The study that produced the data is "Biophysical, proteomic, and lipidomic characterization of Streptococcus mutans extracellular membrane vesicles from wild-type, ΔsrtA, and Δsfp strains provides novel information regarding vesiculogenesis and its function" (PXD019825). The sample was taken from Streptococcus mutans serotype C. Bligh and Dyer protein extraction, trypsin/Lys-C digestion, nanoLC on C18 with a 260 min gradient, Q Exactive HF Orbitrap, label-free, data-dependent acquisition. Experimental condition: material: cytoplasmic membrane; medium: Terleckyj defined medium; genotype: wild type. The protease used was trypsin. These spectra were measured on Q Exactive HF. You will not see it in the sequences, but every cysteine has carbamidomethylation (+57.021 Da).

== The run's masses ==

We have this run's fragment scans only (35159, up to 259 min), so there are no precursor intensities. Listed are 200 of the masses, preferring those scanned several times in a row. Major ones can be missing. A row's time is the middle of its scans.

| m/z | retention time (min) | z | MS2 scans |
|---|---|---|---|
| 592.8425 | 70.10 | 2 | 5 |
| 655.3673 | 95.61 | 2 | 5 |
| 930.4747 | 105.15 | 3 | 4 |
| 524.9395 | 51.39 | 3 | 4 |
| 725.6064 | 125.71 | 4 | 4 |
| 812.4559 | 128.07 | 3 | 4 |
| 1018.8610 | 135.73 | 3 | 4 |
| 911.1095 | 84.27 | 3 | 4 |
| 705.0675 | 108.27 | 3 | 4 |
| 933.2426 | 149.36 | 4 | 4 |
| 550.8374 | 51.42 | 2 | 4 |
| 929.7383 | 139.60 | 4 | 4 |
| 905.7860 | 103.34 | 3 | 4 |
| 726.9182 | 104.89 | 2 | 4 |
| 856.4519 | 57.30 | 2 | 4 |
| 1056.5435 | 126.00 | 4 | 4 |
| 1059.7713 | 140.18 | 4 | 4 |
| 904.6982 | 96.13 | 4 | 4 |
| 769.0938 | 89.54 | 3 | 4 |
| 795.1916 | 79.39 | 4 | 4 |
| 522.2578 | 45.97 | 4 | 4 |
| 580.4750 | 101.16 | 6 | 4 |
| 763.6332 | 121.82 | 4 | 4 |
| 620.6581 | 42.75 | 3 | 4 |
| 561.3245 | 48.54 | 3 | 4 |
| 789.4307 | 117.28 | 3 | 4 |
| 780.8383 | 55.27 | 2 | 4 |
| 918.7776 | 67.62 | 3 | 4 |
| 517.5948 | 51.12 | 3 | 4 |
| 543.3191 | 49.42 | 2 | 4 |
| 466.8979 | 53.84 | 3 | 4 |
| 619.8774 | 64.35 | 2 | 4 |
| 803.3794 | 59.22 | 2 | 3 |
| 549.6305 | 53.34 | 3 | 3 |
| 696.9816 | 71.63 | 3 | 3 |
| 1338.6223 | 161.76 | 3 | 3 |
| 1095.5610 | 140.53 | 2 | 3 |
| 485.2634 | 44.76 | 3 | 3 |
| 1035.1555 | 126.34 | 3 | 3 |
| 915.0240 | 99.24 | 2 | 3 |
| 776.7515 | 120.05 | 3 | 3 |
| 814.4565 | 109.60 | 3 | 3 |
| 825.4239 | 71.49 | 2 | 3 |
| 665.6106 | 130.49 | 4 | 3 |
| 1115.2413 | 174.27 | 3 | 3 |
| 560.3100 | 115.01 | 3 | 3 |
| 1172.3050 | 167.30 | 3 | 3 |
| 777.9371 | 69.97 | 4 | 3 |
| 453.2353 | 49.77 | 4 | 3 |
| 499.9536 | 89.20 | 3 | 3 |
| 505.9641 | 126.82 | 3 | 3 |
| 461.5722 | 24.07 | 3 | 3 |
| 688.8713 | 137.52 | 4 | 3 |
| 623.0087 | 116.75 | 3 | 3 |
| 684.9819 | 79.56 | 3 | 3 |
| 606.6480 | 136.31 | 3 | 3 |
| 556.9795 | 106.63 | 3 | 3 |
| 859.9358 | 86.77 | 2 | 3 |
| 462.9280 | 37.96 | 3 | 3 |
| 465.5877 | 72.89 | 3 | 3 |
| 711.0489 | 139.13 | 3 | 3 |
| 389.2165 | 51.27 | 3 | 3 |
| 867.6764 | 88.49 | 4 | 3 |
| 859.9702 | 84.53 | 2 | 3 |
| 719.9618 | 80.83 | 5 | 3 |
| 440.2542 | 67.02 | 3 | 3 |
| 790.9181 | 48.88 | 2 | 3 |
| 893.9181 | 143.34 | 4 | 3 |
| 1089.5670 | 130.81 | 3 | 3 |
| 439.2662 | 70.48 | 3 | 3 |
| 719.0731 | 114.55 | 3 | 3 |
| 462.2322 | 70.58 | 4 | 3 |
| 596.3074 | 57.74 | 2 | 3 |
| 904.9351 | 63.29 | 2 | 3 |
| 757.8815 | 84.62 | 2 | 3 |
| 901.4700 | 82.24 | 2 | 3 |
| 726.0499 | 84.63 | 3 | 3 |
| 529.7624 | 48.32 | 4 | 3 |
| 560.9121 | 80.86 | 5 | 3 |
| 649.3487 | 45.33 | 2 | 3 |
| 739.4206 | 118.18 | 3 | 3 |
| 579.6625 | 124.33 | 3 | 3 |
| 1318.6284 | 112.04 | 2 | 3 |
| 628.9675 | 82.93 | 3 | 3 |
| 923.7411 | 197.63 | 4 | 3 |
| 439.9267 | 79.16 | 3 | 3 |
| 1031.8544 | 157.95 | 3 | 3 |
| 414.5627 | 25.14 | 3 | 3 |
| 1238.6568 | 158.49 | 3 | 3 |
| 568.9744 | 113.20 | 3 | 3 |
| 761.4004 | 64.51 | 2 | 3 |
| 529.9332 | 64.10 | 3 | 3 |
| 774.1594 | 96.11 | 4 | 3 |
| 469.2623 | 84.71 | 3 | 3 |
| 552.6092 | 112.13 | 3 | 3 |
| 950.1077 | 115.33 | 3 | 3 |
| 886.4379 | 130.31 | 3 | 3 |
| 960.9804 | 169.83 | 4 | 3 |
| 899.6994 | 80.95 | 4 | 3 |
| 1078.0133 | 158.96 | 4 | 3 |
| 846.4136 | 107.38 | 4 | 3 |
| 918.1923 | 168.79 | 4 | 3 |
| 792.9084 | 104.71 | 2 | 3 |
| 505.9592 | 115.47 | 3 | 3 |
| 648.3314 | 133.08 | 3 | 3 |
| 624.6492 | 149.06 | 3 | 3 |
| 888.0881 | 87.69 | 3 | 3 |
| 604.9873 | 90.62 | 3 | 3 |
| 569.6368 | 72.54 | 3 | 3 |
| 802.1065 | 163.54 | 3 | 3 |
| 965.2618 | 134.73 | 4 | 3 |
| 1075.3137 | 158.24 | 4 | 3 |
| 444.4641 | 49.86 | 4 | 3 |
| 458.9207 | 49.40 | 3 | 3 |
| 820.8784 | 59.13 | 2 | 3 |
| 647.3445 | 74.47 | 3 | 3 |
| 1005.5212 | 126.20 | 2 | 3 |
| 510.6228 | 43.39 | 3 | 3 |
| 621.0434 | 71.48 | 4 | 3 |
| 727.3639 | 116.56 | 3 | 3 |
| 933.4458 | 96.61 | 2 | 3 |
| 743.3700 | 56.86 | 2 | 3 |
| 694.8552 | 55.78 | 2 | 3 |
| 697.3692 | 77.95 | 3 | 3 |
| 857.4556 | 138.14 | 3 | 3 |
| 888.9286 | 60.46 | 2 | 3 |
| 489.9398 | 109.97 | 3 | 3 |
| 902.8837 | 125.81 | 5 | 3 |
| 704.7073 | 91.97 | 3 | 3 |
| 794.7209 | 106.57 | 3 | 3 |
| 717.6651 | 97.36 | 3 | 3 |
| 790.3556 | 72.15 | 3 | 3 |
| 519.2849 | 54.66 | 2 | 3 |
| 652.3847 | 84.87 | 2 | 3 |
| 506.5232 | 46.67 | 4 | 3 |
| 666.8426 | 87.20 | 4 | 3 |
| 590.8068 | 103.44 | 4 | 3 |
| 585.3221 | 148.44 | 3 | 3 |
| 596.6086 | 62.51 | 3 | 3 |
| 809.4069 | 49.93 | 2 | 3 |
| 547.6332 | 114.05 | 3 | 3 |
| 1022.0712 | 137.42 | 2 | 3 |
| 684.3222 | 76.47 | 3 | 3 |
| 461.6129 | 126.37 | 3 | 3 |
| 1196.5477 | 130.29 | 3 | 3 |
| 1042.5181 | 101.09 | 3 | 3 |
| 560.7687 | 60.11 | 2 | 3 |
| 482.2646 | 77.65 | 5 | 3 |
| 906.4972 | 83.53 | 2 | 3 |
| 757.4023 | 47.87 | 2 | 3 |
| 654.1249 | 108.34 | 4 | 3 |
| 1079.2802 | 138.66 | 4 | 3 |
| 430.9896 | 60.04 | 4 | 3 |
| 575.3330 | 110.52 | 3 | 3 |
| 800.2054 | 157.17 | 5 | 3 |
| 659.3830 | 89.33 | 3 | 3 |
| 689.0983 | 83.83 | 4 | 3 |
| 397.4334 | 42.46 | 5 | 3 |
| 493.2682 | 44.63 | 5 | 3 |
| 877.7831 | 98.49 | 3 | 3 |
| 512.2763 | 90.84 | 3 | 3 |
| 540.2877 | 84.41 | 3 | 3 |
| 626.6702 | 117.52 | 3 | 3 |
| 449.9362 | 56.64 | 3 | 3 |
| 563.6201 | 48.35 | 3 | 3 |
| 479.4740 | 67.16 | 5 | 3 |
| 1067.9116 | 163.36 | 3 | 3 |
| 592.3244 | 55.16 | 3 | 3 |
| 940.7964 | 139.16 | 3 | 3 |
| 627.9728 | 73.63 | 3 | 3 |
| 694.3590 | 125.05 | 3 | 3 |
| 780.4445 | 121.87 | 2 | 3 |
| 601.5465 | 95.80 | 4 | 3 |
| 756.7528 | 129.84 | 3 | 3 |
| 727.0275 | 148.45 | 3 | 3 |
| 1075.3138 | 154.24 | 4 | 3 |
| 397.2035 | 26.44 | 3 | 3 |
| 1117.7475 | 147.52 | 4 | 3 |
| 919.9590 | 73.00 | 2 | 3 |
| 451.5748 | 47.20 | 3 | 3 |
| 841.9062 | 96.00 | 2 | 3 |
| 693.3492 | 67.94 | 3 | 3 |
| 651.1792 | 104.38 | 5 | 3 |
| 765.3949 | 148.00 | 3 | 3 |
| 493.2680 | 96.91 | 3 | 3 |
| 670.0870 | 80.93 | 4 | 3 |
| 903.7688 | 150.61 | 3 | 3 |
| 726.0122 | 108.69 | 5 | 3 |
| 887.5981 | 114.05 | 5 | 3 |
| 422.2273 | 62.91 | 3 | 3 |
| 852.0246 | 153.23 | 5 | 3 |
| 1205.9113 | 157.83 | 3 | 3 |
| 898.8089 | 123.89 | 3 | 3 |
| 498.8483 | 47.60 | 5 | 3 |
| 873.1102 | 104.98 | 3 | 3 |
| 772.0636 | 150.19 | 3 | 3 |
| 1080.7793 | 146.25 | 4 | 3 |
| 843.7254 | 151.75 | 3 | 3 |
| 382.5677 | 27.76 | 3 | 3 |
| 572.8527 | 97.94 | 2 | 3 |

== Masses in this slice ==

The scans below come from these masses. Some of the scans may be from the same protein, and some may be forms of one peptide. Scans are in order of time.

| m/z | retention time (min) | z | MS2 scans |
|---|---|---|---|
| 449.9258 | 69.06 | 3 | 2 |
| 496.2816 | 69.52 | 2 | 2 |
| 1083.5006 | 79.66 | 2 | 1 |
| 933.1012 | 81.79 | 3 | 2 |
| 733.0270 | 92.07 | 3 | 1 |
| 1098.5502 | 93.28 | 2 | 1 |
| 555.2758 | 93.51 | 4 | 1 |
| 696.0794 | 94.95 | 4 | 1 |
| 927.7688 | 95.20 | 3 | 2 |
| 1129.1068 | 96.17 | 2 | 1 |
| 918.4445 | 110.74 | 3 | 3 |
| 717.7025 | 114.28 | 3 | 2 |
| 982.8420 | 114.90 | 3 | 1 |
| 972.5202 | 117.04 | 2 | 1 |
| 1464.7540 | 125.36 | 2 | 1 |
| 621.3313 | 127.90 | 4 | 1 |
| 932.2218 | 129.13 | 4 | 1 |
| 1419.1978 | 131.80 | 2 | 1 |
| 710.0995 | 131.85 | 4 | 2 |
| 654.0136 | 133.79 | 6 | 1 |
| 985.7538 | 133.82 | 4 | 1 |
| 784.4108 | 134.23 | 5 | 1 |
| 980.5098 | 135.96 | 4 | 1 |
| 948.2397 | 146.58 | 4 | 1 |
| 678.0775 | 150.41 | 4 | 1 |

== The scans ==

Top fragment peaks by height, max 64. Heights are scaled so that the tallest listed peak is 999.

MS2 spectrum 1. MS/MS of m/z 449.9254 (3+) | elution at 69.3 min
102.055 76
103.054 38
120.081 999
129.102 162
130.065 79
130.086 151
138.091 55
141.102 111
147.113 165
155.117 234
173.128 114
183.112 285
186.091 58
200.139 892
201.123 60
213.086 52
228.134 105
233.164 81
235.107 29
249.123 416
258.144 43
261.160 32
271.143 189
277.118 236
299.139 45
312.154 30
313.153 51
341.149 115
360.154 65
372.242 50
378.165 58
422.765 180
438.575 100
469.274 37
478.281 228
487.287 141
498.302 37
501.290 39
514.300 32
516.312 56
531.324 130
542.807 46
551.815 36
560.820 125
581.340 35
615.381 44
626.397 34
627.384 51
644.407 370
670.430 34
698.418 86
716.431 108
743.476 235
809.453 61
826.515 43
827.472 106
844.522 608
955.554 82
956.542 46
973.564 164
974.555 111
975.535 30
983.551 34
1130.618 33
Suggested sequence: NLFETVIRVEK (prob. 99%)
Fragment assignments: 120.08 is imm. F, 200.14 is a2, 844.52 is y7, 249.12 is int(FE-CO), 644.41 is y5, 183.11 is int(TV-H2O), 277.12 is int(FE), 743.48 is y6, 478.28 is y8-H2O^2, 422.77 is y7^2, 147.11 is y1, 129.10 is y1-H2O, 130.09 is y1-NH3, 487.29 is y8^2, 531.32 is y4, 560.82 is y9^2, 173.13 is int(TV-CO), 228.13 is b2, 233.16 is int(LF-CO), 102.06 is imm. E, 360.15 is int(FET-H2O), 201.12 is int(TV), 378.17 is int(FET), 627.38 is y5-NH3, 372.24 is y6^2, 956.54 is y8-NH3, 826.52 is y7-H2O, 258.14 is y2-H2O, 498.30 is int(IRVE), 551.82 is y9-H2O^2, 626.40 is y5-H2O, 514.30 is y4-NH3, 261.16 is int(LF)

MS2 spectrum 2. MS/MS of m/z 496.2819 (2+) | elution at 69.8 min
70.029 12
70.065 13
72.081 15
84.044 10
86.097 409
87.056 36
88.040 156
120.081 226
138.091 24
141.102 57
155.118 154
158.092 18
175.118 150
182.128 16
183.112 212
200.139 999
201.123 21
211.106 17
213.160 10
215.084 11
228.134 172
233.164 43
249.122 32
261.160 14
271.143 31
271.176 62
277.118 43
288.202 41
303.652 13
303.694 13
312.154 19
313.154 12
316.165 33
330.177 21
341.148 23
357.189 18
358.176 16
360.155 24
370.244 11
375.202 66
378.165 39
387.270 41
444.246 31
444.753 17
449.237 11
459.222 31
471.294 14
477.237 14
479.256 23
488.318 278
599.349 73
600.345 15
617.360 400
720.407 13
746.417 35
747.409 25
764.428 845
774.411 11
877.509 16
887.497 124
Against scan 1, the neutral mass is about 356.21 Da lighter. Recurring here: scan 1's b2. Moved by the same mass: that scan's y4 to 175.12 (y1 here), y5 to 288.20 (y2 here), y6 to 387.27 (y3 here), y7 to 488.32 (y4 here).
Suggested sequence: NLFETVIR (prob. 99%)
Fragment assignments: 200.14 is a2, 764.43 is y6, 86.10 is imm. L/I, 617.36 is y5, 488.32 is y4, 120.08 is imm. F, 183.11 is int(TV-H2O), 228.13 is b2, 175.12 is y1, 599.35 is y5-H2O, 375.20 is b3, 271.18 is y2-NH3, 233.16 is int(LF-CO), 277.12 is int(FE), 387.27 is y3, 288.20 is y2, 378.17 is int(FET), 87.06 is a1, 746.42 is y6-H2O, 249.12 is int(FE-CO), 747.41 is y6-NH3, 360.16 is int(FET-H2O), 201.12 is int(TV), 158.09 is y1-NH3, 357.19 is b3-H2O, 211.11 is b2-NH3, 358.18 is b3-NH3, 877.51 is y7, 72.08 is imm. V, 477.24 is int(FETV), 261.16 is int(LF), 471.29 is y4-NH3, 370.24 is y3-NH3, 213.16 is int(VI), 84.04 is imm. E-H2O

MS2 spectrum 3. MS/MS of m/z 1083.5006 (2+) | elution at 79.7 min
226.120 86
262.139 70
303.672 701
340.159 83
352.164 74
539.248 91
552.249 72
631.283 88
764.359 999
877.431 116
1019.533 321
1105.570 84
Suggested sequence: GTGPGAEM(+15.99)TGWLNLPQNYDK picked at isotope +1 (prob. 50%); or GTGPGAEM(+15.99)TGWLN(+0.98)LPQNYDK (prob. 5%); or something unlisted (prob. 45%)
The 1 Da shift has two readings: isotope or deamidation.
Fragment assignments (first sequence): 764.36 is y6, 877.43 is y7, 539.25 is y4, 226.12 is int(PQ), 340.16 is int(PQN), 352.16 is b5-H2O, 552.25 is b7-H2O, 262.14 is y2

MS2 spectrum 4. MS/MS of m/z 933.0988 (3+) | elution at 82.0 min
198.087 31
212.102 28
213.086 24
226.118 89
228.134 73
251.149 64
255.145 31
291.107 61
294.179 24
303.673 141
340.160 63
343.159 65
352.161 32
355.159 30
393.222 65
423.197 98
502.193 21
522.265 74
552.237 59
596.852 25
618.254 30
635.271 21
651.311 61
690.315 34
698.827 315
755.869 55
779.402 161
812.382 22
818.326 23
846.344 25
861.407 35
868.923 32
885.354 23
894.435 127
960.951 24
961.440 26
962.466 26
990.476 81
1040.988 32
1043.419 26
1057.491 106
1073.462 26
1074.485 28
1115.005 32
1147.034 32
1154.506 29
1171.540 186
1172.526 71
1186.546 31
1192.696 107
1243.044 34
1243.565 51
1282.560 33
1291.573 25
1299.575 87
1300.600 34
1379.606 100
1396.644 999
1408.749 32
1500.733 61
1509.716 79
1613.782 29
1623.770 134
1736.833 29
Suggested sequence: GTGPGAEM(+15.99)TGWLNLPQNYDKEEFAR (prob. 99%)
Fragment assignments: 1396.64 is y11, 698.83 is y11^2, 1171.54 is y9, 779.40 is y6, 1623.77 is y13, 894.44 is y7, 1057.49 is y8, 1379.61 is y11-NH3, 423.20 is b6-H2O, 226.12 is int(PQ), 1299.58 is y10, 990.48 is y16^2, 1509.72 is y12, 522.27 is y4, 228.13 is int(LN), 393.22 is y3, 340.16 is int(PQN), 651.31 is y5, 552.24 is b7-H2O, 690.32 is y11-NH3^2, 1282.56 is y10-NH3, 868.92 is y14^2, 1040.99 is y17^2, 352.16 is b5-H2O, 198.09 is b3-H2O, 355.16 is int(PGAE), 1736.83 is y14, 1154.51 is y9-NH3, 212.10 is int(GPG), 1043.42 is b11-H2O, 818.33 is b9, 812.38 is y13^2, 502.19 is int(PGAEM(+15.99))

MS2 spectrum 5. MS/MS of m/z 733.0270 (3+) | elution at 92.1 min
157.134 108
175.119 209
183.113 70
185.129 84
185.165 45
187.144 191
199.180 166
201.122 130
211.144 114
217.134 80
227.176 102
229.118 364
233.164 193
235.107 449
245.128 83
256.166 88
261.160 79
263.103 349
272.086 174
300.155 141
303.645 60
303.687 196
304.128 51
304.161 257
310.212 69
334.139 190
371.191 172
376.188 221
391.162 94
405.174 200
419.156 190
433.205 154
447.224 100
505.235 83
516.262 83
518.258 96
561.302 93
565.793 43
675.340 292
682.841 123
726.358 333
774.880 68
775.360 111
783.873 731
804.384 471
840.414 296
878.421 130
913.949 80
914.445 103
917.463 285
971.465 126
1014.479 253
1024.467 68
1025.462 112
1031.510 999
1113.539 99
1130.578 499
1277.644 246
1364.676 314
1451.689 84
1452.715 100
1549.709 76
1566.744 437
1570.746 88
Suggested sequence: AAIDFLN(+0.98)SSFVNLENKEER (prob. 99%)
Fragment assignments: 1031.51 is y8, 783.87 is y13^2, 1130.58 is y9, 804.38 is y6, 235.11 is int(SF), 1566.74 is y13, 229.12 is int(ID), 263.10 is int(DF), 726.36 is y12^2, 1364.68 is y11, 840.41 is y14^2, 675.34 is y5, 917.46 is y7, 304.16 is y2, 1014.48 is y8-NH3, 1277.64 is y10, 376.19 is int(IDF), 175.12 is y1, 233.16 is int(FL-CO), 371.19 is b4, 433.21 is y3, 300.16 is int(AID), 201.12 is int(ID-CO), 971.47 is y16^2, 682.84 is y11^2, 775.36 is y13-NH3^2, 157.13 is int(AI-CO), 914.45 is y15^2 M+1, 447.22 is int(AIDF), 1113.54 is y9-NH3, 518.26 is b5, 561.30 is y4, 256.17 is b3, 185.13 is int(AI), 516.26 is y8^2, 913.95 is y15^2, 261.16 is int(FL), 1549.71 is y13-NH3, 565.79 is y9^2

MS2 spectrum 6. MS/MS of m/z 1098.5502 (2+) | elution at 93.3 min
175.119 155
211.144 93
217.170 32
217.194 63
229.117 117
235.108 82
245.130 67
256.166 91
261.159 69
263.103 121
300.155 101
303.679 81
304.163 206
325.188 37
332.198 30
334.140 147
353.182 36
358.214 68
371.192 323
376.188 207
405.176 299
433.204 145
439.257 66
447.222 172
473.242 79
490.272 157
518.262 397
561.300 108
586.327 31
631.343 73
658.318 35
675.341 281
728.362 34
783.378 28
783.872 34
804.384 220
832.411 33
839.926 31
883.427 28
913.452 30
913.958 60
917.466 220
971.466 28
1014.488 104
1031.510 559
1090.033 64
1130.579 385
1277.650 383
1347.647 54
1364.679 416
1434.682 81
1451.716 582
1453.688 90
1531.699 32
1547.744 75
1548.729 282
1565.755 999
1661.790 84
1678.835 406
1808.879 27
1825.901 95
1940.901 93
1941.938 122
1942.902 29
Relative to scan 5, the neutral mass is about 0.97 Da lighter. The peaks in common include scan 5's y4, y5, y6, y7, y8, y9, y10 and y11. Moved by the same mass, divided by the ion's charge: that scan's y13 to 1565.76, y13^2 to 783.38, y14^2 to 839.93, y15^2 to 913.45.
Suggested sequence: AAIDFLNSSFVNLENKEER (prob. 99%)
Fragment assignments: 1565.76 is y13, 1451.72 is y12, 1031.51 is y8, 1364.68 is y11, 1678.84 is y14, 518.26 is b5, 1130.58 is y9, 1277.65 is y10, 371.19 is b4, 1548.73 is y13-NH3, 675.34 is y5, 804.38 is y6, 917.47 is y7, 376.19 is int(IDF), 304.16 is y2, 447.22 is int(AIDF), 175.12 is y1, 433.20 is y3, 263.10 is int(DF), 229.12 is int(ID), 561.30 is y4, 1014.49 is y8-NH3, 300.16 is int(AID), 1825.90 is y15, 256.17 is b3, 1661.79 is y14-NH3, 235.11 is int(SF), 1434.68 is y12-NH3, 1547.74 is y13-H2O, 631.34 is b6, 261.16 is int(FL), 1090.03 is parent-NH3^2, 913.96 is y15^2 M+1, 1347.65 is y11-NH3, 353.18 is b4-H2O, 658.32 is y5-NH3, 783.87 is y13^2 M+1, 728.36 is b7-NH3, 832.41 is b8, 839.93 is y14^2, 913.45 is y15^2, 783.38 is y13^2, 1808.88 is y15-NH3

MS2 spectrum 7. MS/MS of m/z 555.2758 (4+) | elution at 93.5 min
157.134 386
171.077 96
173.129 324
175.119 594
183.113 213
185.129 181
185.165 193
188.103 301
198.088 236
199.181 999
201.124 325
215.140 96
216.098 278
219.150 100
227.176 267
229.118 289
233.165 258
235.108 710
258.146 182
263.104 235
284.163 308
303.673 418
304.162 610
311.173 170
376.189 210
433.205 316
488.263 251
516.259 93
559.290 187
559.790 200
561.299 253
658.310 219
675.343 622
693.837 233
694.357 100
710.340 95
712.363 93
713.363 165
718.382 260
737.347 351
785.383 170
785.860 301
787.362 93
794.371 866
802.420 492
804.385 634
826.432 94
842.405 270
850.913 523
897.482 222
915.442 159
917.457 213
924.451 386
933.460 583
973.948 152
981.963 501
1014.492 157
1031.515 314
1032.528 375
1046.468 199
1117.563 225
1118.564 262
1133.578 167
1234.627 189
Suggested sequence: no reliable match

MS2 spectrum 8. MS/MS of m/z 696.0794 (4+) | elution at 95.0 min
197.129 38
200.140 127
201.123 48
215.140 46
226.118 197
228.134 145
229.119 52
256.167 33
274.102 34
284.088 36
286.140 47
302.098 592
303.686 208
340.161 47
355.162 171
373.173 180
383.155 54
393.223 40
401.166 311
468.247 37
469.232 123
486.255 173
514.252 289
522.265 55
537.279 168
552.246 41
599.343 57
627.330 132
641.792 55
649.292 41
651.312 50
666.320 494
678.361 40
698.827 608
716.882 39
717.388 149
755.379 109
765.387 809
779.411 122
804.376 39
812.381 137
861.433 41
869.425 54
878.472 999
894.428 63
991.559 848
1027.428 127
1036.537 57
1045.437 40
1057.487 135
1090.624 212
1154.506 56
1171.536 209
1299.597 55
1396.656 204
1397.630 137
Compared with scan 4, this peptide measures about 15.99 Da lighter. Shared peaks include scan 4's y6, y7, y8, y9, y10, y11, y11^2 and y13^2.
Suggested sequence: GTGPGAEMTGWLNLPQNYDKEEFAR (prob. 99%)
Fragment assignments: 698.83 is y11^2, 1171.54 is y9, 1396.66 is y11, 226.12 is int(PGA), 373.17 is int(DKE), 355.16 is int(PGAE), 812.38 is y13^2, 1057.49 is y8, 1027.43 is b11-H2O, 779.41 is y6, 755.38 is y12^2, 894.43 is y7, 1154.51 is y9-NH3, 1299.60 is y10, 522.27 is y4, 641.79 is y10-NH3^2, 651.31 is y5, 340.16 is int(PQN), 552.25 is b7-H2O, 393.22 is y3, 1045.44 is b11

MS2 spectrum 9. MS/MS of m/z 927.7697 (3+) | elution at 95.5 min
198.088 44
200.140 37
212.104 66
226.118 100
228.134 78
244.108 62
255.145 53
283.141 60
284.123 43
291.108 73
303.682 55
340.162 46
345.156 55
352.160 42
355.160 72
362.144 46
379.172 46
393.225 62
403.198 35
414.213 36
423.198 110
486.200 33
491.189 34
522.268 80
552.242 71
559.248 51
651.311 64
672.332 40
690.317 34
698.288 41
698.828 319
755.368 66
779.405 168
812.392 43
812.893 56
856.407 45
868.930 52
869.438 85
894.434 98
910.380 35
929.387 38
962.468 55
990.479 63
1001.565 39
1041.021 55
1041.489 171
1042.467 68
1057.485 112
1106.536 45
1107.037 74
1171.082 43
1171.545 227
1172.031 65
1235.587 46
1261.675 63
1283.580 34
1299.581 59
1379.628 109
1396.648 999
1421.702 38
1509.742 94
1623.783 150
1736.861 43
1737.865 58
The same neutral mass as scan 8, in a different charge state. Recurring here: that scan's y7, y8, y9, y10, y11, y11^2, y12^2 and y13^2.
Suggested sequence: GTGPGAEMTGWLNLPQNYDKEEFAR (prob. 99%)
Fragment assignments: 1396.65 is y11, 698.83 is y11^2, 1171.55 is y9, 779.41 is y6, 1623.78 is y13, 1057.49 is y8, 423.20 is b6-H2O, 1379.63 is y11-NH3, 226.12 is int(PQ), 894.43 is y7, 1509.74 is y12, 869.44 is y14^2 M+1, 522.27 is y4, 228.13 is int(LN), 1107.04 is y18^2 M+1, 355.16 is int(PGAE), 552.24 is b7-H2O, 755.37 is y12^2, 212.10 is int(GPG), 651.31 is y5, 990.48 is y16^2, 393.23 is y3, 244.11 is int(GW), 283.14 is int(GPGA), 1299.58 is y10, 1737.87 is y14 M+1, 812.89 is y13^2 M+1, 345.16 is int(TGW), 1041.02 is y17^2, 868.93 is y14^2, 340.16 is int(PQN), 1106.54 is y18^2, 198.09 is b3-H2O, 1736.86 is y14, 812.39 is y13^2, 352.16 is b5-H2O, 200.14 is int(LN-CO), 414.21 is int(WLN), 1283.58 is y22^2, 690.32 is y11-NH3^2, 486.20 is int(PGAEM)

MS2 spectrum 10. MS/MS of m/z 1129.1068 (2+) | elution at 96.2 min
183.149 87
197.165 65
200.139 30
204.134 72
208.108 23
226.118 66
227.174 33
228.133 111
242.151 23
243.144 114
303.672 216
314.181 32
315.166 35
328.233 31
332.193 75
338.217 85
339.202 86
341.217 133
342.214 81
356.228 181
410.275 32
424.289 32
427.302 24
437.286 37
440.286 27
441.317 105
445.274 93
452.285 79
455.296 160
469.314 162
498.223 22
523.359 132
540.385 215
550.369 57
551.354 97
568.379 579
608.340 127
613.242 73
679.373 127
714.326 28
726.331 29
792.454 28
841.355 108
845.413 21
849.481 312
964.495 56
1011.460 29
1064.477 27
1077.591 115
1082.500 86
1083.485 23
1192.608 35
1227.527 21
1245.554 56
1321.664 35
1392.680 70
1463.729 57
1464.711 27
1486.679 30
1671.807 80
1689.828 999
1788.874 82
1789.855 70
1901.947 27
Suggested sequence: KNILVPEAAEDLDGLAYLQGK (prob. 99%)
Fragment assignments: 1689.83 is y16, 568.38 is b5, 849.48 is y8, 540.39 is a5, 356.23 is b3, 469.31 is b4, 341.22 is int(NIL), 679.37 is y6, 608.34 is y5, 1077.59 is y10, 243.14 is b2, 228.13 is int(NI), 441.32 is a4, 551.35 is b5-NH3, 445.27 is y4, 339.20 is b3-NH3, 338.22 is b3-H2O, 1788.87 is y17, 1671.81 is y16-H2O, 452.29 is b4-NH3, 332.19 is y3, 613.24 is int(PEAAED), 204.13 is y2, 1392.68 is y13, 226.12 is b2-NH3, 1463.73 is y14, 550.37 is b5-H2O, 964.50 is y9, 315.17 is y3-NH3, 1192.61 is y11, 1321.66 is y12, 227.17 is int(IL), 314.18 is y3-H2O, 328.23 is a3, 200.14 is int(NI-CO), 792.45 is y7, 1901.95 is y18, 440.29 is int(NILV), 242.15 is int(LQ), 845.41 is y16^2

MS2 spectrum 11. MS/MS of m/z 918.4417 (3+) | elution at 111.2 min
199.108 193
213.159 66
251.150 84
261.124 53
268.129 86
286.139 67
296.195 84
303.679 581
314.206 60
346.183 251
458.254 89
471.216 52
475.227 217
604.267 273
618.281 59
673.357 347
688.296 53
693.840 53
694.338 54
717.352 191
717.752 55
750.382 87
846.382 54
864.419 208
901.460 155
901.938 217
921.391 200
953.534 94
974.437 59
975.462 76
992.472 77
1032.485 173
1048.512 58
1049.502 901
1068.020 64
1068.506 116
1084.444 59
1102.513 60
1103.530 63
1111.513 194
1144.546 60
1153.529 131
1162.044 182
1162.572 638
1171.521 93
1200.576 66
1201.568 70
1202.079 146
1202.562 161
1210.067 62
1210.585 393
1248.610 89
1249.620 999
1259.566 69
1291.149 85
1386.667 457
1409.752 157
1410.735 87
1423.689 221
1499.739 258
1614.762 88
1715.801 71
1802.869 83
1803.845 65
Suggested sequence: GIYPTSANFSTDLHSLGQFIQ(+0.98)EGNR (prob. 99%)
Fragment assignments: 1249.62 is y11, 1049.50 is y9, 1162.57 is y10, 1386.67 is y12, 1210.59 is y22^2, 604.27 is y5, 1499.74 is y13, 346.18 is y3, 901.94 is y16^2, 475.23 is y4, 864.42 is y7, 1111.51 is y20^2, 199.11 is int(PT), 717.35 is y6, 1162.04 is y21^2, 1032.49 is y18^2, 1202.08 is y22-NH3^2, 1153.53 is y21-NH3^2, 1614.76 is y14, 750.38 is y13^2, 268.13 is int(PTS-H2O), 251.15 is int(LH), 1802.87 is y16, 992.47 is y8, 975.46 is y17^2, 1715.80 is y15, 1201.57 is y22-H2O^2, 286.14 is int(PTS), 1068.02 is y19^2, 1102.51 is y20-H2O^2, 694.34 is y12^2 M+1, 261.12 is int(YP), 693.84 is y12^2, 471.22 is int(PTSAN)

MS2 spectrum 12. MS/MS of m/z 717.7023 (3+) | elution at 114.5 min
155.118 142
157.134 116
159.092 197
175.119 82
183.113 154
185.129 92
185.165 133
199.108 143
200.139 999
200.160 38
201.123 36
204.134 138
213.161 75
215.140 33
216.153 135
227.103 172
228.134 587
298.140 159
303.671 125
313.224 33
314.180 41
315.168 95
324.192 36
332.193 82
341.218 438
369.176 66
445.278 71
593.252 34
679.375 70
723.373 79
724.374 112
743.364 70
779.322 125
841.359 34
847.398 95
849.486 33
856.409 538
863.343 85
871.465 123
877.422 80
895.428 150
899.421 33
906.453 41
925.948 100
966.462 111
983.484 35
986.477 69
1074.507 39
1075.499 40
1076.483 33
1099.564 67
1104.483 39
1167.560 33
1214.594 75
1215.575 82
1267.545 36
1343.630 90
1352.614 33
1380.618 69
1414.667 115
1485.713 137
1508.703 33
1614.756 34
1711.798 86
Against scan 10, this peptide measures about 106.11 Da lighter. Shared peaks include scan 10's y2, y3, y4, y6 and y8.
Suggested sequence: NILVPEAAEDLDGLAYLQGK with a sodium ion in place of a proton (+21.982 Da); the site is not settled (prob. 90%)
Fragment assignments: 200.14 is a2, 228.13 is b2, 856.41 is y16^2, 341.22 is b3, 227.10 is int(PE), 298.14 is int(PEA), 199.11 is int(PE-CO), 204.13 is y2, 1485.71 is y14, 185.17 is int(LV-CO), 157.13 is int(LA-CO), 1414.67 is y13, 315.17 is y3-NH3, 847.40 is y16-H2O^2, 185.13 is int(LA), 1343.63 is y12, 1711.80 is y16, 332.19 is y3, 213.16 is int(LV), 1214.59 is y11, 445.28 is y4, 743.36 is y14^2, 679.38 is y6, 986.48 is y9, 1099.56 is y10, 369.18 is int(PEAA), 314.18 is y3-H2O, 324.19 is b3-NH3, 1614.76 is y15, 849.49 is y8, 313.22 is a3

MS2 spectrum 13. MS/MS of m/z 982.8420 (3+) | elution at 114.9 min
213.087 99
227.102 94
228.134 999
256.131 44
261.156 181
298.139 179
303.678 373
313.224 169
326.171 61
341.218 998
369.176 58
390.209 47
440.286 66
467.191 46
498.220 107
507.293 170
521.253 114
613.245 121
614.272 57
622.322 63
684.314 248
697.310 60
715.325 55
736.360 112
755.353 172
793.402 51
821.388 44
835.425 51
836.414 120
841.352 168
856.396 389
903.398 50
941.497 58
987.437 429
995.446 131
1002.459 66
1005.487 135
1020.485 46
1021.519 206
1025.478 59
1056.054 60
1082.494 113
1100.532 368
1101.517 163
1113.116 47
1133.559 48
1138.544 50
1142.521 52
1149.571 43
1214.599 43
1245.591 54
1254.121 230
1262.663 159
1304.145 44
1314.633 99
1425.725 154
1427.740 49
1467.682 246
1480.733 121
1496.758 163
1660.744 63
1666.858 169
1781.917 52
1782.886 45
Compared with scan 12, the neutral mass is about 795.42 Da heavier. Shared peaks include that scan's b2 and b3. Moved by the same mass, divided by the ion's charge: scan 12's y9 to 1781.92 (y16 here), y16^2 to 1254.12 (y23^2 here).
Suggested sequence: NILVPEAAEDLDGLAYLQGKDVDFVNK (prob. 99%)
Fragment assignments: 228.13 is b2, 341.22 is b3, 1254.12 is y23^2, 1021.52 is y9, 261.16 is y2, 298.14 is int(PEA), 507.29 is y4, 1666.86 is y15, 313.22 is a3, 1496.76 is y13, 1262.66 is y11, 1425.73 is y12, 613.25 is int(PEAAED), 836.41 is y7, 498.22 is int(PEAAE), 227.10 is int(PE), 440.29 is b4, 622.32 is y5, 326.17 is int(VPE), 1056.05 is b20^2, 369.18 is int(PEAA), 1245.59 is y23-NH3^2, 1781.92 is y16, 1149.57 is y10
Likely interfering peptide: TATYSYYAVPVAGSSDTLLMTAYMTNR (3+), giving 390.21 is y3, 521.25 is y4, 684.31 is y5, 755.35 is y6, 856.40 is y7, 987.44 is y8

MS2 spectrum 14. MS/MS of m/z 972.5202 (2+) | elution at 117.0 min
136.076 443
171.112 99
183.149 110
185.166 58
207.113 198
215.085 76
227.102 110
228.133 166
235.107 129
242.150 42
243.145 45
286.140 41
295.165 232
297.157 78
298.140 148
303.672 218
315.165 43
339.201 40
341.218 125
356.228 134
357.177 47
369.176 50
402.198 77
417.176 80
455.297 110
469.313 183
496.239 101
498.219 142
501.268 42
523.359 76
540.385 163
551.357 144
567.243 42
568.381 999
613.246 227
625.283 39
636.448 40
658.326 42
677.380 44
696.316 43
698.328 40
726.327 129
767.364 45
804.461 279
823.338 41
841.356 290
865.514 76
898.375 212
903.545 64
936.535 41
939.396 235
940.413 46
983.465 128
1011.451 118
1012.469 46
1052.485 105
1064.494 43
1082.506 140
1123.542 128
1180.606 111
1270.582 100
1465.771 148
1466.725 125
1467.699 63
Relative to scan 10, this peptide measures about 313.17 Da lighter. The peaks in common include scan 10's b2, b3, b4 and b5. Moved by the same mass: that scan's y5 to 295.17 (y2 here).
Suggested sequence: KNILVPEAAEDLDGLAYL (prob. 99%)
Fragment assignments: 568.38 is b5, 136.08 is imm. Y, 295.17 is y2, 613.25 is int(PEAAED), 469.31 is b4, 540.39 is a5, 298.14 is int(PEA), 551.36 is b5-NH3, 498.22 is int(PEAAE), 356.23 is b3, 341.22 is int(NIL), 1180.61 is b11, 865.51 is b8, 369.18 is int(PEAA), 357.18 is int(DGLA), 243.15 is b2, 242.15 is int(GLA), 286.14 is int(LDG), 339.20 is b3-NH3

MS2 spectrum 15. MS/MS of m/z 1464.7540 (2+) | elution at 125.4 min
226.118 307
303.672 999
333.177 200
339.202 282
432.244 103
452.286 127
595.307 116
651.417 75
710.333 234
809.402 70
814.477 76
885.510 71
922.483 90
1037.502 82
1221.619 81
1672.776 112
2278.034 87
Suggested sequence: KAPQILYAGNSISSNYLADLVDYVADK (prob. 90%)
Fragment assignments: 226.12 is int(PQ), 339.20 is int(PQI), 710.33 is y6, 333.18 is y3, 452.29 is int(PQIL), 595.31 is y5, 1672.78 is y15, 432.24 is y4, 922.48 is y8, 1037.50 is y9, 1221.62 is y11, 814.48 is b7, 651.42 is b6, 885.51 is b8, 809.40 is y7

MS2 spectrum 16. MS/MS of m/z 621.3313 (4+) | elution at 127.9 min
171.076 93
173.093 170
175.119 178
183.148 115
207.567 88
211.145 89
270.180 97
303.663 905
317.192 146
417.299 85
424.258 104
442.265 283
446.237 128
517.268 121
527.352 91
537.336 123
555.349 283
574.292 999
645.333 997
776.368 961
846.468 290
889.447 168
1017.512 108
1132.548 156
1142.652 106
Suggested sequence: TAVGLLPIAASGADLDQLMAGAEAAR (prob. 99%)
Fragment assignments: 574.29 is y6, 645.33 is y7, 776.37 is y8, 555.35 is b6, 442.27 is b5, 175.12 is y1, 173.09 is b2, 889.45 is y9, 1132.55 is y11, 317.19 is y3, 446.24 is y4, 537.34 is b6-H2O, 517.27 is y5, 183.15 is int(LP-CO), 1017.51 is y10, 424.26 is b5-H2O, 270.18 is int(VGL), 527.35 is a6, 211.15 is int(LP)

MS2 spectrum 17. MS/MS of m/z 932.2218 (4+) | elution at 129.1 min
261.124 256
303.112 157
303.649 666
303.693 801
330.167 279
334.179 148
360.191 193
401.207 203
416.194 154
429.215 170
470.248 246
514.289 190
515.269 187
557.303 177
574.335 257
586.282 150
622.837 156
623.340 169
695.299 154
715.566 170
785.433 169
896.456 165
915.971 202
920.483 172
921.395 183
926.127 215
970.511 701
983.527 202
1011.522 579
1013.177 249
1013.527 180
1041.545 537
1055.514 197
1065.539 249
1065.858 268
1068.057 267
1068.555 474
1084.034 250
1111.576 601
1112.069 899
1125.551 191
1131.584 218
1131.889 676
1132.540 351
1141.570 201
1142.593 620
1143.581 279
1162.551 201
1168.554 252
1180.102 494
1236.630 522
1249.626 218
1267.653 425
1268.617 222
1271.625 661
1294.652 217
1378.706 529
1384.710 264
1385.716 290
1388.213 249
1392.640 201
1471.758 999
Suggested sequence: GIYPTSANFSTDLHSLGQFIQEGN(+0.98)RNLFETVIR (prob. 55%); or GIYPTSANFSTDLHSLGQ(+0.98)FIQEGNRNLFETVIR (prob. 15%); or GIYPTSANFSTDLHSLGQFIQ(+0.98)EGNRNLFETVIR (prob. 10%); or GIYPTSANFSTDLHSLGQFIQEGNRN(+0.98)LFETVIR (prob. 10%)
Localization is not certain.
Fragment assignments (first sequence): 1112.07 is y19^2 M+1, 1111.58 is y19^2, 1011.52 is y17^2, 1236.63 is y21^2, 1180.10 is y20^2, 1068.56 is y18^2 M+1, 1068.06 is y18^2, 574.34 is y9^2, 1065.54 is y28^3, 1388.21 is y24^2, 1131.58 is y30^3, 623.34 is y10-NH3^2, 622.84 is y10-H2O^2, 334.18 is b3

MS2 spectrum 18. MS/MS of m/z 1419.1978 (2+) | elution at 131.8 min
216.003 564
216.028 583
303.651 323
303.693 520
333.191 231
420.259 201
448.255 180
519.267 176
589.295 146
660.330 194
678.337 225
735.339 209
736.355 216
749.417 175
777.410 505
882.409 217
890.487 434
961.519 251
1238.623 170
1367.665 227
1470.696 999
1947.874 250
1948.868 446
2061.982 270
Suggested sequence: KGYVTEVLANYEPSLQYFSEWWK (prob. 99%)
Fragment assignments: 1470.70 is y11, 777.41 is b7, 1948.87 is y15 M+1, 890.49 is b8, 961.52 is b9, 1947.87 is y15, 333.19 is y2, 1367.67 is b12, 678.34 is b6, 882.41 is y6, 736.36 is int(PSLQYF), 735.34 is y5, 420.26 is a4, 660.33 is b6-H2O, 448.26 is b4, 519.27 is y3, 749.42 is a7, 1238.62 is b11, 589.30 is int(PSLQY)

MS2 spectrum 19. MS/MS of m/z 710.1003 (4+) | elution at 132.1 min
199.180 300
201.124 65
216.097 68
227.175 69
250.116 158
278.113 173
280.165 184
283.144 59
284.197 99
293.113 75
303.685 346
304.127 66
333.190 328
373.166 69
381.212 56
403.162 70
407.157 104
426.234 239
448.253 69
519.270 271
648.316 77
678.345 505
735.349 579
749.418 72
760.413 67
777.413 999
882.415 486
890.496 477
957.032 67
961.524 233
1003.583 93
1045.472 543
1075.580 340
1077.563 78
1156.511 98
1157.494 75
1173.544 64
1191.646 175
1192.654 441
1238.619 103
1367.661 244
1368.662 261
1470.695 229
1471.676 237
The same neutral mass as scan 18, in a different charge state and at about the same time. Recurring here: scan 18's b9, b11, b12, y2, y3, y5, y6 and y11.
Suggested sequence: KGYVTEVLANYEPSLQYFSEWWK (prob. 99%)
Fragment assignments: 777.41 is b7, 735.35 is y5, 1045.47 is y7, 678.35 is b6, 882.42 is y6, 890.50 is b8, 1075.58 is b10, 333.19 is y2, 519.27 is y3, 1368.66 is b12 M+1, 1367.66 is b12, 426.23 is int(PSLQ), 961.52 is b9, 1470.70 is y11, 278.11 is int(NY), 250.12 is int(NY-CO), 407.16 is int(NYE), 1238.62 is b11, 284.20 is int(VLA), 1156.51 is y8-NH3, 648.32 is y4, 293.11 is int(YE), 749.42 is a7, 403.16 is int(SEW), 373.17 is int(WW), 448.25 is b4, 201.12 is int(VT), 1173.54 is y8

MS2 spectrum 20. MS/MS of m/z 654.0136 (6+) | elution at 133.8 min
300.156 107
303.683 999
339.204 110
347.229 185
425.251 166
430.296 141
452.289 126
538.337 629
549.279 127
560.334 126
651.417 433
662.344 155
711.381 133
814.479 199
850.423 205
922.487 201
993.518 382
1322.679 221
Suggested sequence: KAPQILYAGNSISSNYLADLVDYVADKDFSVNVISK picked at isotope +1 (prob. 80%); or KAPQILYAGNSISSN(+0.98)YLADLVDYVADKDFSVNVISK (prob. 5%); or KAPQILYAGN(+0.98)SISSNYLADLVDYVADKDFSVNVISK (prob. 5%)
The 1 Da shift has two readings: isotope or deamidation.
Fragment assignments (first sequence): 538.34 is b5, 651.42 is b6, 1322.68 is y12, 850.42 is y15^2, 814.48 is b7, 347.23 is y3, 425.25 is b4, 711.38 is y13^2, 560.33 is y5, 300.16 is int(LAD)

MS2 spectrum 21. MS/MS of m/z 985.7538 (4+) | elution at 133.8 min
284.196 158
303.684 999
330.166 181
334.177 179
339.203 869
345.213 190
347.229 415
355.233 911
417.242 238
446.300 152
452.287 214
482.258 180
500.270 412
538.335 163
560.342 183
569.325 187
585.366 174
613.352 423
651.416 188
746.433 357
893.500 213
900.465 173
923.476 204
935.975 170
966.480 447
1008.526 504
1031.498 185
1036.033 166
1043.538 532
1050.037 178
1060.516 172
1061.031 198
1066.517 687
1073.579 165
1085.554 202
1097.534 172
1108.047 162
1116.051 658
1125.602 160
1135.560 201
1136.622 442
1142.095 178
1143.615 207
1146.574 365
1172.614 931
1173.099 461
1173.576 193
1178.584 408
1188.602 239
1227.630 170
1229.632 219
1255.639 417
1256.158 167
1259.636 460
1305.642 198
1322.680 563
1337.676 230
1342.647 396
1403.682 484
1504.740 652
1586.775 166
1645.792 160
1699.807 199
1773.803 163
Suggested sequence: KAPQILYAGNSISSNYLADLVDYVADKDFSVNVISK with a sodium ion in place of a proton (+21.982 Da); the site is not settled (prob. 40%); or something unlisted (prob. 60%)
Fragment assignments: 355.23 is int(QIL), 339.20 is int(PQI), 1322.68 is y12, 1008.53 is y9, 1136.62 is y10, 1255.64 is y22^2, 347.23 is y3, 1178.58 is b22^2, 1342.65 is y24^2, 746.43 is y7, 452.29 is int(PQIL), 893.50 is y8, 1143.62 is b11, 1305.64 is y12-NH3, 651.42 is b6, 560.34 is y5, 1060.52 is y19^2, 538.34 is b5, 1108.05 is y20-H2O^2, 1125.60 is b11-H2O, 446.30 is y4

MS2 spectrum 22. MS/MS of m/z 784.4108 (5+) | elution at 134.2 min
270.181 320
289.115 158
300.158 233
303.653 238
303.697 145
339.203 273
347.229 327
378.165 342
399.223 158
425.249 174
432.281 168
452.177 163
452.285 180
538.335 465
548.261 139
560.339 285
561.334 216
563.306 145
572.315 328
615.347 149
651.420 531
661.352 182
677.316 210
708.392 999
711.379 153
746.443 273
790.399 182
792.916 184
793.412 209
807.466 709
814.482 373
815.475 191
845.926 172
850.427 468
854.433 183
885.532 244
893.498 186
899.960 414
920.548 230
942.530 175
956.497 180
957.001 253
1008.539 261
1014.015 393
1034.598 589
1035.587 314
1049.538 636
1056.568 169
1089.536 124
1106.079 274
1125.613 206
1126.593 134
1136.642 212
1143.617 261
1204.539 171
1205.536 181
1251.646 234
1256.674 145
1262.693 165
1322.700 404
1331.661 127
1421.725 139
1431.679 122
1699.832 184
Relative to scan 15, the neutral mass is about 989.52 Da heavier. Shared peaks include that scan's b6 and b7. Moved by the same mass: that scan's y3 to 1322.70 (y12 here), y6 to 1699.83 (y15 here).
Suggested sequence: KAPQILYAGNSISSNYLADLVDYVADKDFSVNVISK (prob. 99%)
Fragment assignments: 1049.54 is y19^2, 651.42 is b6, 850.43 is y15^2, 538.34 is b5, 899.96 is y16^2, 1322.70 is y12, 1014.02 is y18^2, 814.48 is b7, 378.17 is int(VDY), 572.32 is b11^2, 347.23 is y3, 560.34 is y5, 1106.08 is y20^2, 339.20 is int(PQI), 746.44 is y7, 1008.54 is y9, 1143.62 is b11, 957.00 is y17^2 M+1, 885.53 is b8, 1251.65 is y11, 300.16 is int(LAD), 1136.64 is y10, 793.41 is y14^2 M+1, 1125.61 is b11-H2O, 893.50 is y8, 1699.83 is y15, 792.92 is y14^2, 854.43 is b16^2, 956.50 is y17^2, 452.29 is int(PQIL), 942.53 is b9, 425.25 is b4, 845.93 is b16-NH3^2, 1056.57 is b10, 452.18 is int(SSNY), 399.22 is int(ADLV), 289.12 is int(SSN), 711.38 is y13^2, 615.35 is int(PQILY), 563.31 is b11-H2O^2, 1126.59 is b11-NH3, 1331.66 is y24^2
Likely interfering peptide: GLVYDIEGNQDINLVFETIAK (3+), giving 270.18 is b3, 432.28 is y4, 661.35 is b6, 708.39 is y6, 790.40 is b7, 920.55 is y8, 1204.54 is b11, 1262.69 is y11, 1431.68 is b13

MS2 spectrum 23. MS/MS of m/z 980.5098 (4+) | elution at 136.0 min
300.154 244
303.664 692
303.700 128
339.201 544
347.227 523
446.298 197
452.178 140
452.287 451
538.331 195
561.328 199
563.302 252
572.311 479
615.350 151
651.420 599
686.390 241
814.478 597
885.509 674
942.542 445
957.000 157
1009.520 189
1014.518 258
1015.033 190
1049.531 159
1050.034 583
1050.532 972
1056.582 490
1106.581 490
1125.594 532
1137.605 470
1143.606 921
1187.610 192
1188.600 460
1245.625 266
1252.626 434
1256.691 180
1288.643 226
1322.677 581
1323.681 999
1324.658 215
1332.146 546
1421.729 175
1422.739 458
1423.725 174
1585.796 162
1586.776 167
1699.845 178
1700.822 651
Compared with scan 22, this peptide measures about 0.99 Da heavier. The peaks in common include that scan's b5, b6, b7, b9, b10, b11, b11^2 and y3. Moved by the same mass: that scan's y5 to 561.33, y9 to 1009.52, y11 to 1252.63, y12 to 1323.68, y15 to 1700.82.
Suggested sequence: KAPQILYAGNSISSNYLADLVDYVADKDFSVN(+0.98)VISK (prob. 98%)
Fragment assignments: 1323.68 is y12, 1050.53 is y19^2 M+1, 1143.61 is b11, 885.51 is b8, 1700.82 is y15, 651.42 is b6, 814.48 is b7, 1050.03 is y19^2, 1332.15 is y24^2, 339.20 is int(PQI), 1125.59 is b11-H2O, 347.23 is y3, 1056.58 is b10, 1106.58 is y20^2, 572.31 is b11^2, 1137.61 is y10, 1422.74 is y13, 452.29 is int(PQIL), 942.54 is b9, 1252.63 is y11, 1014.52 is y18^2, 563.30 is b11-H2O^2, 300.15 is int(LAD), 686.39 is int(PQILYA), 1288.64 is y23^2, 561.33 is y5, 446.30 is y4, 538.33 is b5, 1009.52 is y9, 1256.69 is b12, 1423.73 is y26-NH3^2, 1586.78 is b29^2, 1585.80 is y14, 957.00 is y17^2, 615.35 is int(PQILY), 452.18 is int(SSNY)

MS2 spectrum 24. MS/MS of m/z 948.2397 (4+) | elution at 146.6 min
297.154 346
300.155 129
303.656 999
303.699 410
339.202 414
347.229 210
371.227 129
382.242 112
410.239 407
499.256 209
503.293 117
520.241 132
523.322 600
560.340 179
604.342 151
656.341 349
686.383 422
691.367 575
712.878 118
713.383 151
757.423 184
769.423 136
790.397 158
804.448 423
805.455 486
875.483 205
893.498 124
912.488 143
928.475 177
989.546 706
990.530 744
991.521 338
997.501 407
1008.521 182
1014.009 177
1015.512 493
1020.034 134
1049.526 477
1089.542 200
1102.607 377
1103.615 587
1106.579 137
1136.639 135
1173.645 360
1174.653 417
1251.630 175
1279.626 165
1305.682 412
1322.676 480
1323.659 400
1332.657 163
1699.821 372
Relative to scan 22, this peptide measures about 128.09 Da lighter. Shared peaks include scan 22's y8, y9, y10, y11, y12, y15, y18^2 and y19^2. Shifted by that mass: that scan's b4 to 297.15 (b3 here), b5 to 410.24 (b4 here), b6 to 523.32 (b5 here), b7 to 686.38 (b6 here), b10 to 928.48 (b9 here).
Suggested sequence: APQILYAGNSISSNYLADLVDYVADKDFSVNVISK (prob. 90%)
Fragment assignments: 990.53 is y9-H2O, 523.32 is b5, 1015.51 is b10, 1322.68 is y12, 1049.53 is y19^2, 686.38 is b6, 339.20 is int(PQI), 1305.68 is y12-NH3, 410.24 is b4, 997.50 is b10-H2O, 1699.82 is y15, 297.15 is b3, 991.52 is y9-NH3, 347.23 is y3, 875.48 is y8-H2O, 757.42 is b7, 1008.52 is y9, 560.34 is y5, 1014.01 is y18^2, 928.48 is b9, 1251.63 is y11, 1279.63 is y23-NH3^2, 1136.64 is y10, 300.16 is int(LAD), 893.50 is y8, 382.24 is a4

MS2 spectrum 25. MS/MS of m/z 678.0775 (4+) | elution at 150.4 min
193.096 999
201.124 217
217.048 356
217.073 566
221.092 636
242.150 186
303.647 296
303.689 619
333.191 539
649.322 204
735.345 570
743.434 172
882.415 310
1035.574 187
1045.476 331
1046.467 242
Against scan 19, this peptide measures about 128.09 Da lighter. Recurring here: that scan's y2, y5, y6 and y7. Moved by the same mass: scan 19's b7 to 649.32 (b6 here).
Suggested sequence: GYVTEVLANYEPSLQYFSEWWK (prob. 90%)
Fragment assignments: 193.10 is a2, 221.09 is b2, 735.35 is y5, 333.19 is y2, 1045.48 is y7, 882.42 is y6, 201.12 is int(VT), 649.32 is b6, 242.15 is int(LQ)

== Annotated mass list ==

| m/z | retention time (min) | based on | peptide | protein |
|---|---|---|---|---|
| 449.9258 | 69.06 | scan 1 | NLFETVIRVEK | pgi |
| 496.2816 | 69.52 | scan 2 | NLFETVIR | pgi |
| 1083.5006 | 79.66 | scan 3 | GTGPGAEM(+15.99)TGWLNLPQNYDK picked at isotope +1 (uncertain) | pgi, if the peptide is right |
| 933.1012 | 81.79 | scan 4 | GTGPGAEM(+15.99)TGWLNLPQNYDKEEFAR | pgi |
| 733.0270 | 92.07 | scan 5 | AAIDFLN(+0.98)SSFVNLENKEER | pgi |
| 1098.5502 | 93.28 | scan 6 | AAIDFLNSSFVNLENKEER | pgi |
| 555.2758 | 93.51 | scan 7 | unknown | - |
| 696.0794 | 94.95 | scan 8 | GTGPGAEMTGWLNLPQNYDKEEFAR | pgi |
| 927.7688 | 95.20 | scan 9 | GTGPGAEMTGWLNLPQNYDKEEFAR | pgi |
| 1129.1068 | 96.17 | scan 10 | KNILVPEAAEDLDGLAYLQGK | pgi |
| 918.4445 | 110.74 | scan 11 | GIYPTSANFSTDLHSLGQFIQ(+0.98)EGNR | pgi |
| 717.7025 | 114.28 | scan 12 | NILVPEAAEDLDGLAYLQGK, carrying a sodium ion in place of a proton (+21.982 Da) at an undetermined site | pgi |
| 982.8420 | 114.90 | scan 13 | NILVPEAAEDLDGLAYLQGKDVDFVNK | pgi |
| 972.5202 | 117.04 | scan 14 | KNILVPEAAEDLDGLAYL | pgi |
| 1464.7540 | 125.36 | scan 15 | KAPQILYAGNSISSNYLADLVDYVADK | pgi |
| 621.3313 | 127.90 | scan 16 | TAVGLLPIAASGADLDQLMAGAEAAR | pgi |
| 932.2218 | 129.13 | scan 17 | GIYPTSANFSTDLHSLGQFIQEGN(+0.98)RNLFETVIR (site uncertain) | pgi |
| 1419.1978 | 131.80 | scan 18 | KGYVTEVLANYEPSLQYFSEWWK | pgi |
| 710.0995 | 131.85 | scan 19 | KGYVTEVLANYEPSLQYFSEWWK | pgi |
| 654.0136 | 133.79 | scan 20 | KAPQILYAGNSISSNYLADLVDYVADKDFSVNVISK picked at isotope +1 (uncertain) | pgi |
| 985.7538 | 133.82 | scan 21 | KAPQILYAGNSISSNYLADLVDYVADKDFSVNVISK and a sodium ion in place of a proton (+21.982 Da), position not fixed by the fragments (only a guess) | pgi, if the peptide is right |
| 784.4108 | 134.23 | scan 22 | KAPQILYAGNSISSNYLADLVDYVADKDFSVNVISK | pgi |
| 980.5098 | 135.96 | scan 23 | KAPQILYAGNSISSNYLADLVDYVADKDFSVN(+0.98)VISK | pgi |
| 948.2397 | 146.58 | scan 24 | APQILYAGNSISSNYLADLVDYVADKDFSVNVISK | pgi |
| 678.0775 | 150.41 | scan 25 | GYVTEVLANYEPSLQYFSEWWK | pgi |

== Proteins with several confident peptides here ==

- Scans 1, 2, 4, 5, 6, 8, 9, 10, 11, 12, 13, 14, 15, 16, 17, 18, 19, 20, 22, 23, 24 and 25: 16 peptides of Glucose-6-phosphate isomerase (pgi, Q9X670). These scans cover residues 38-62, 91-145, 213-238, 264-286, 299-334 and 337-364 of its 449 residues. Scans 3 and 21 may belong here too.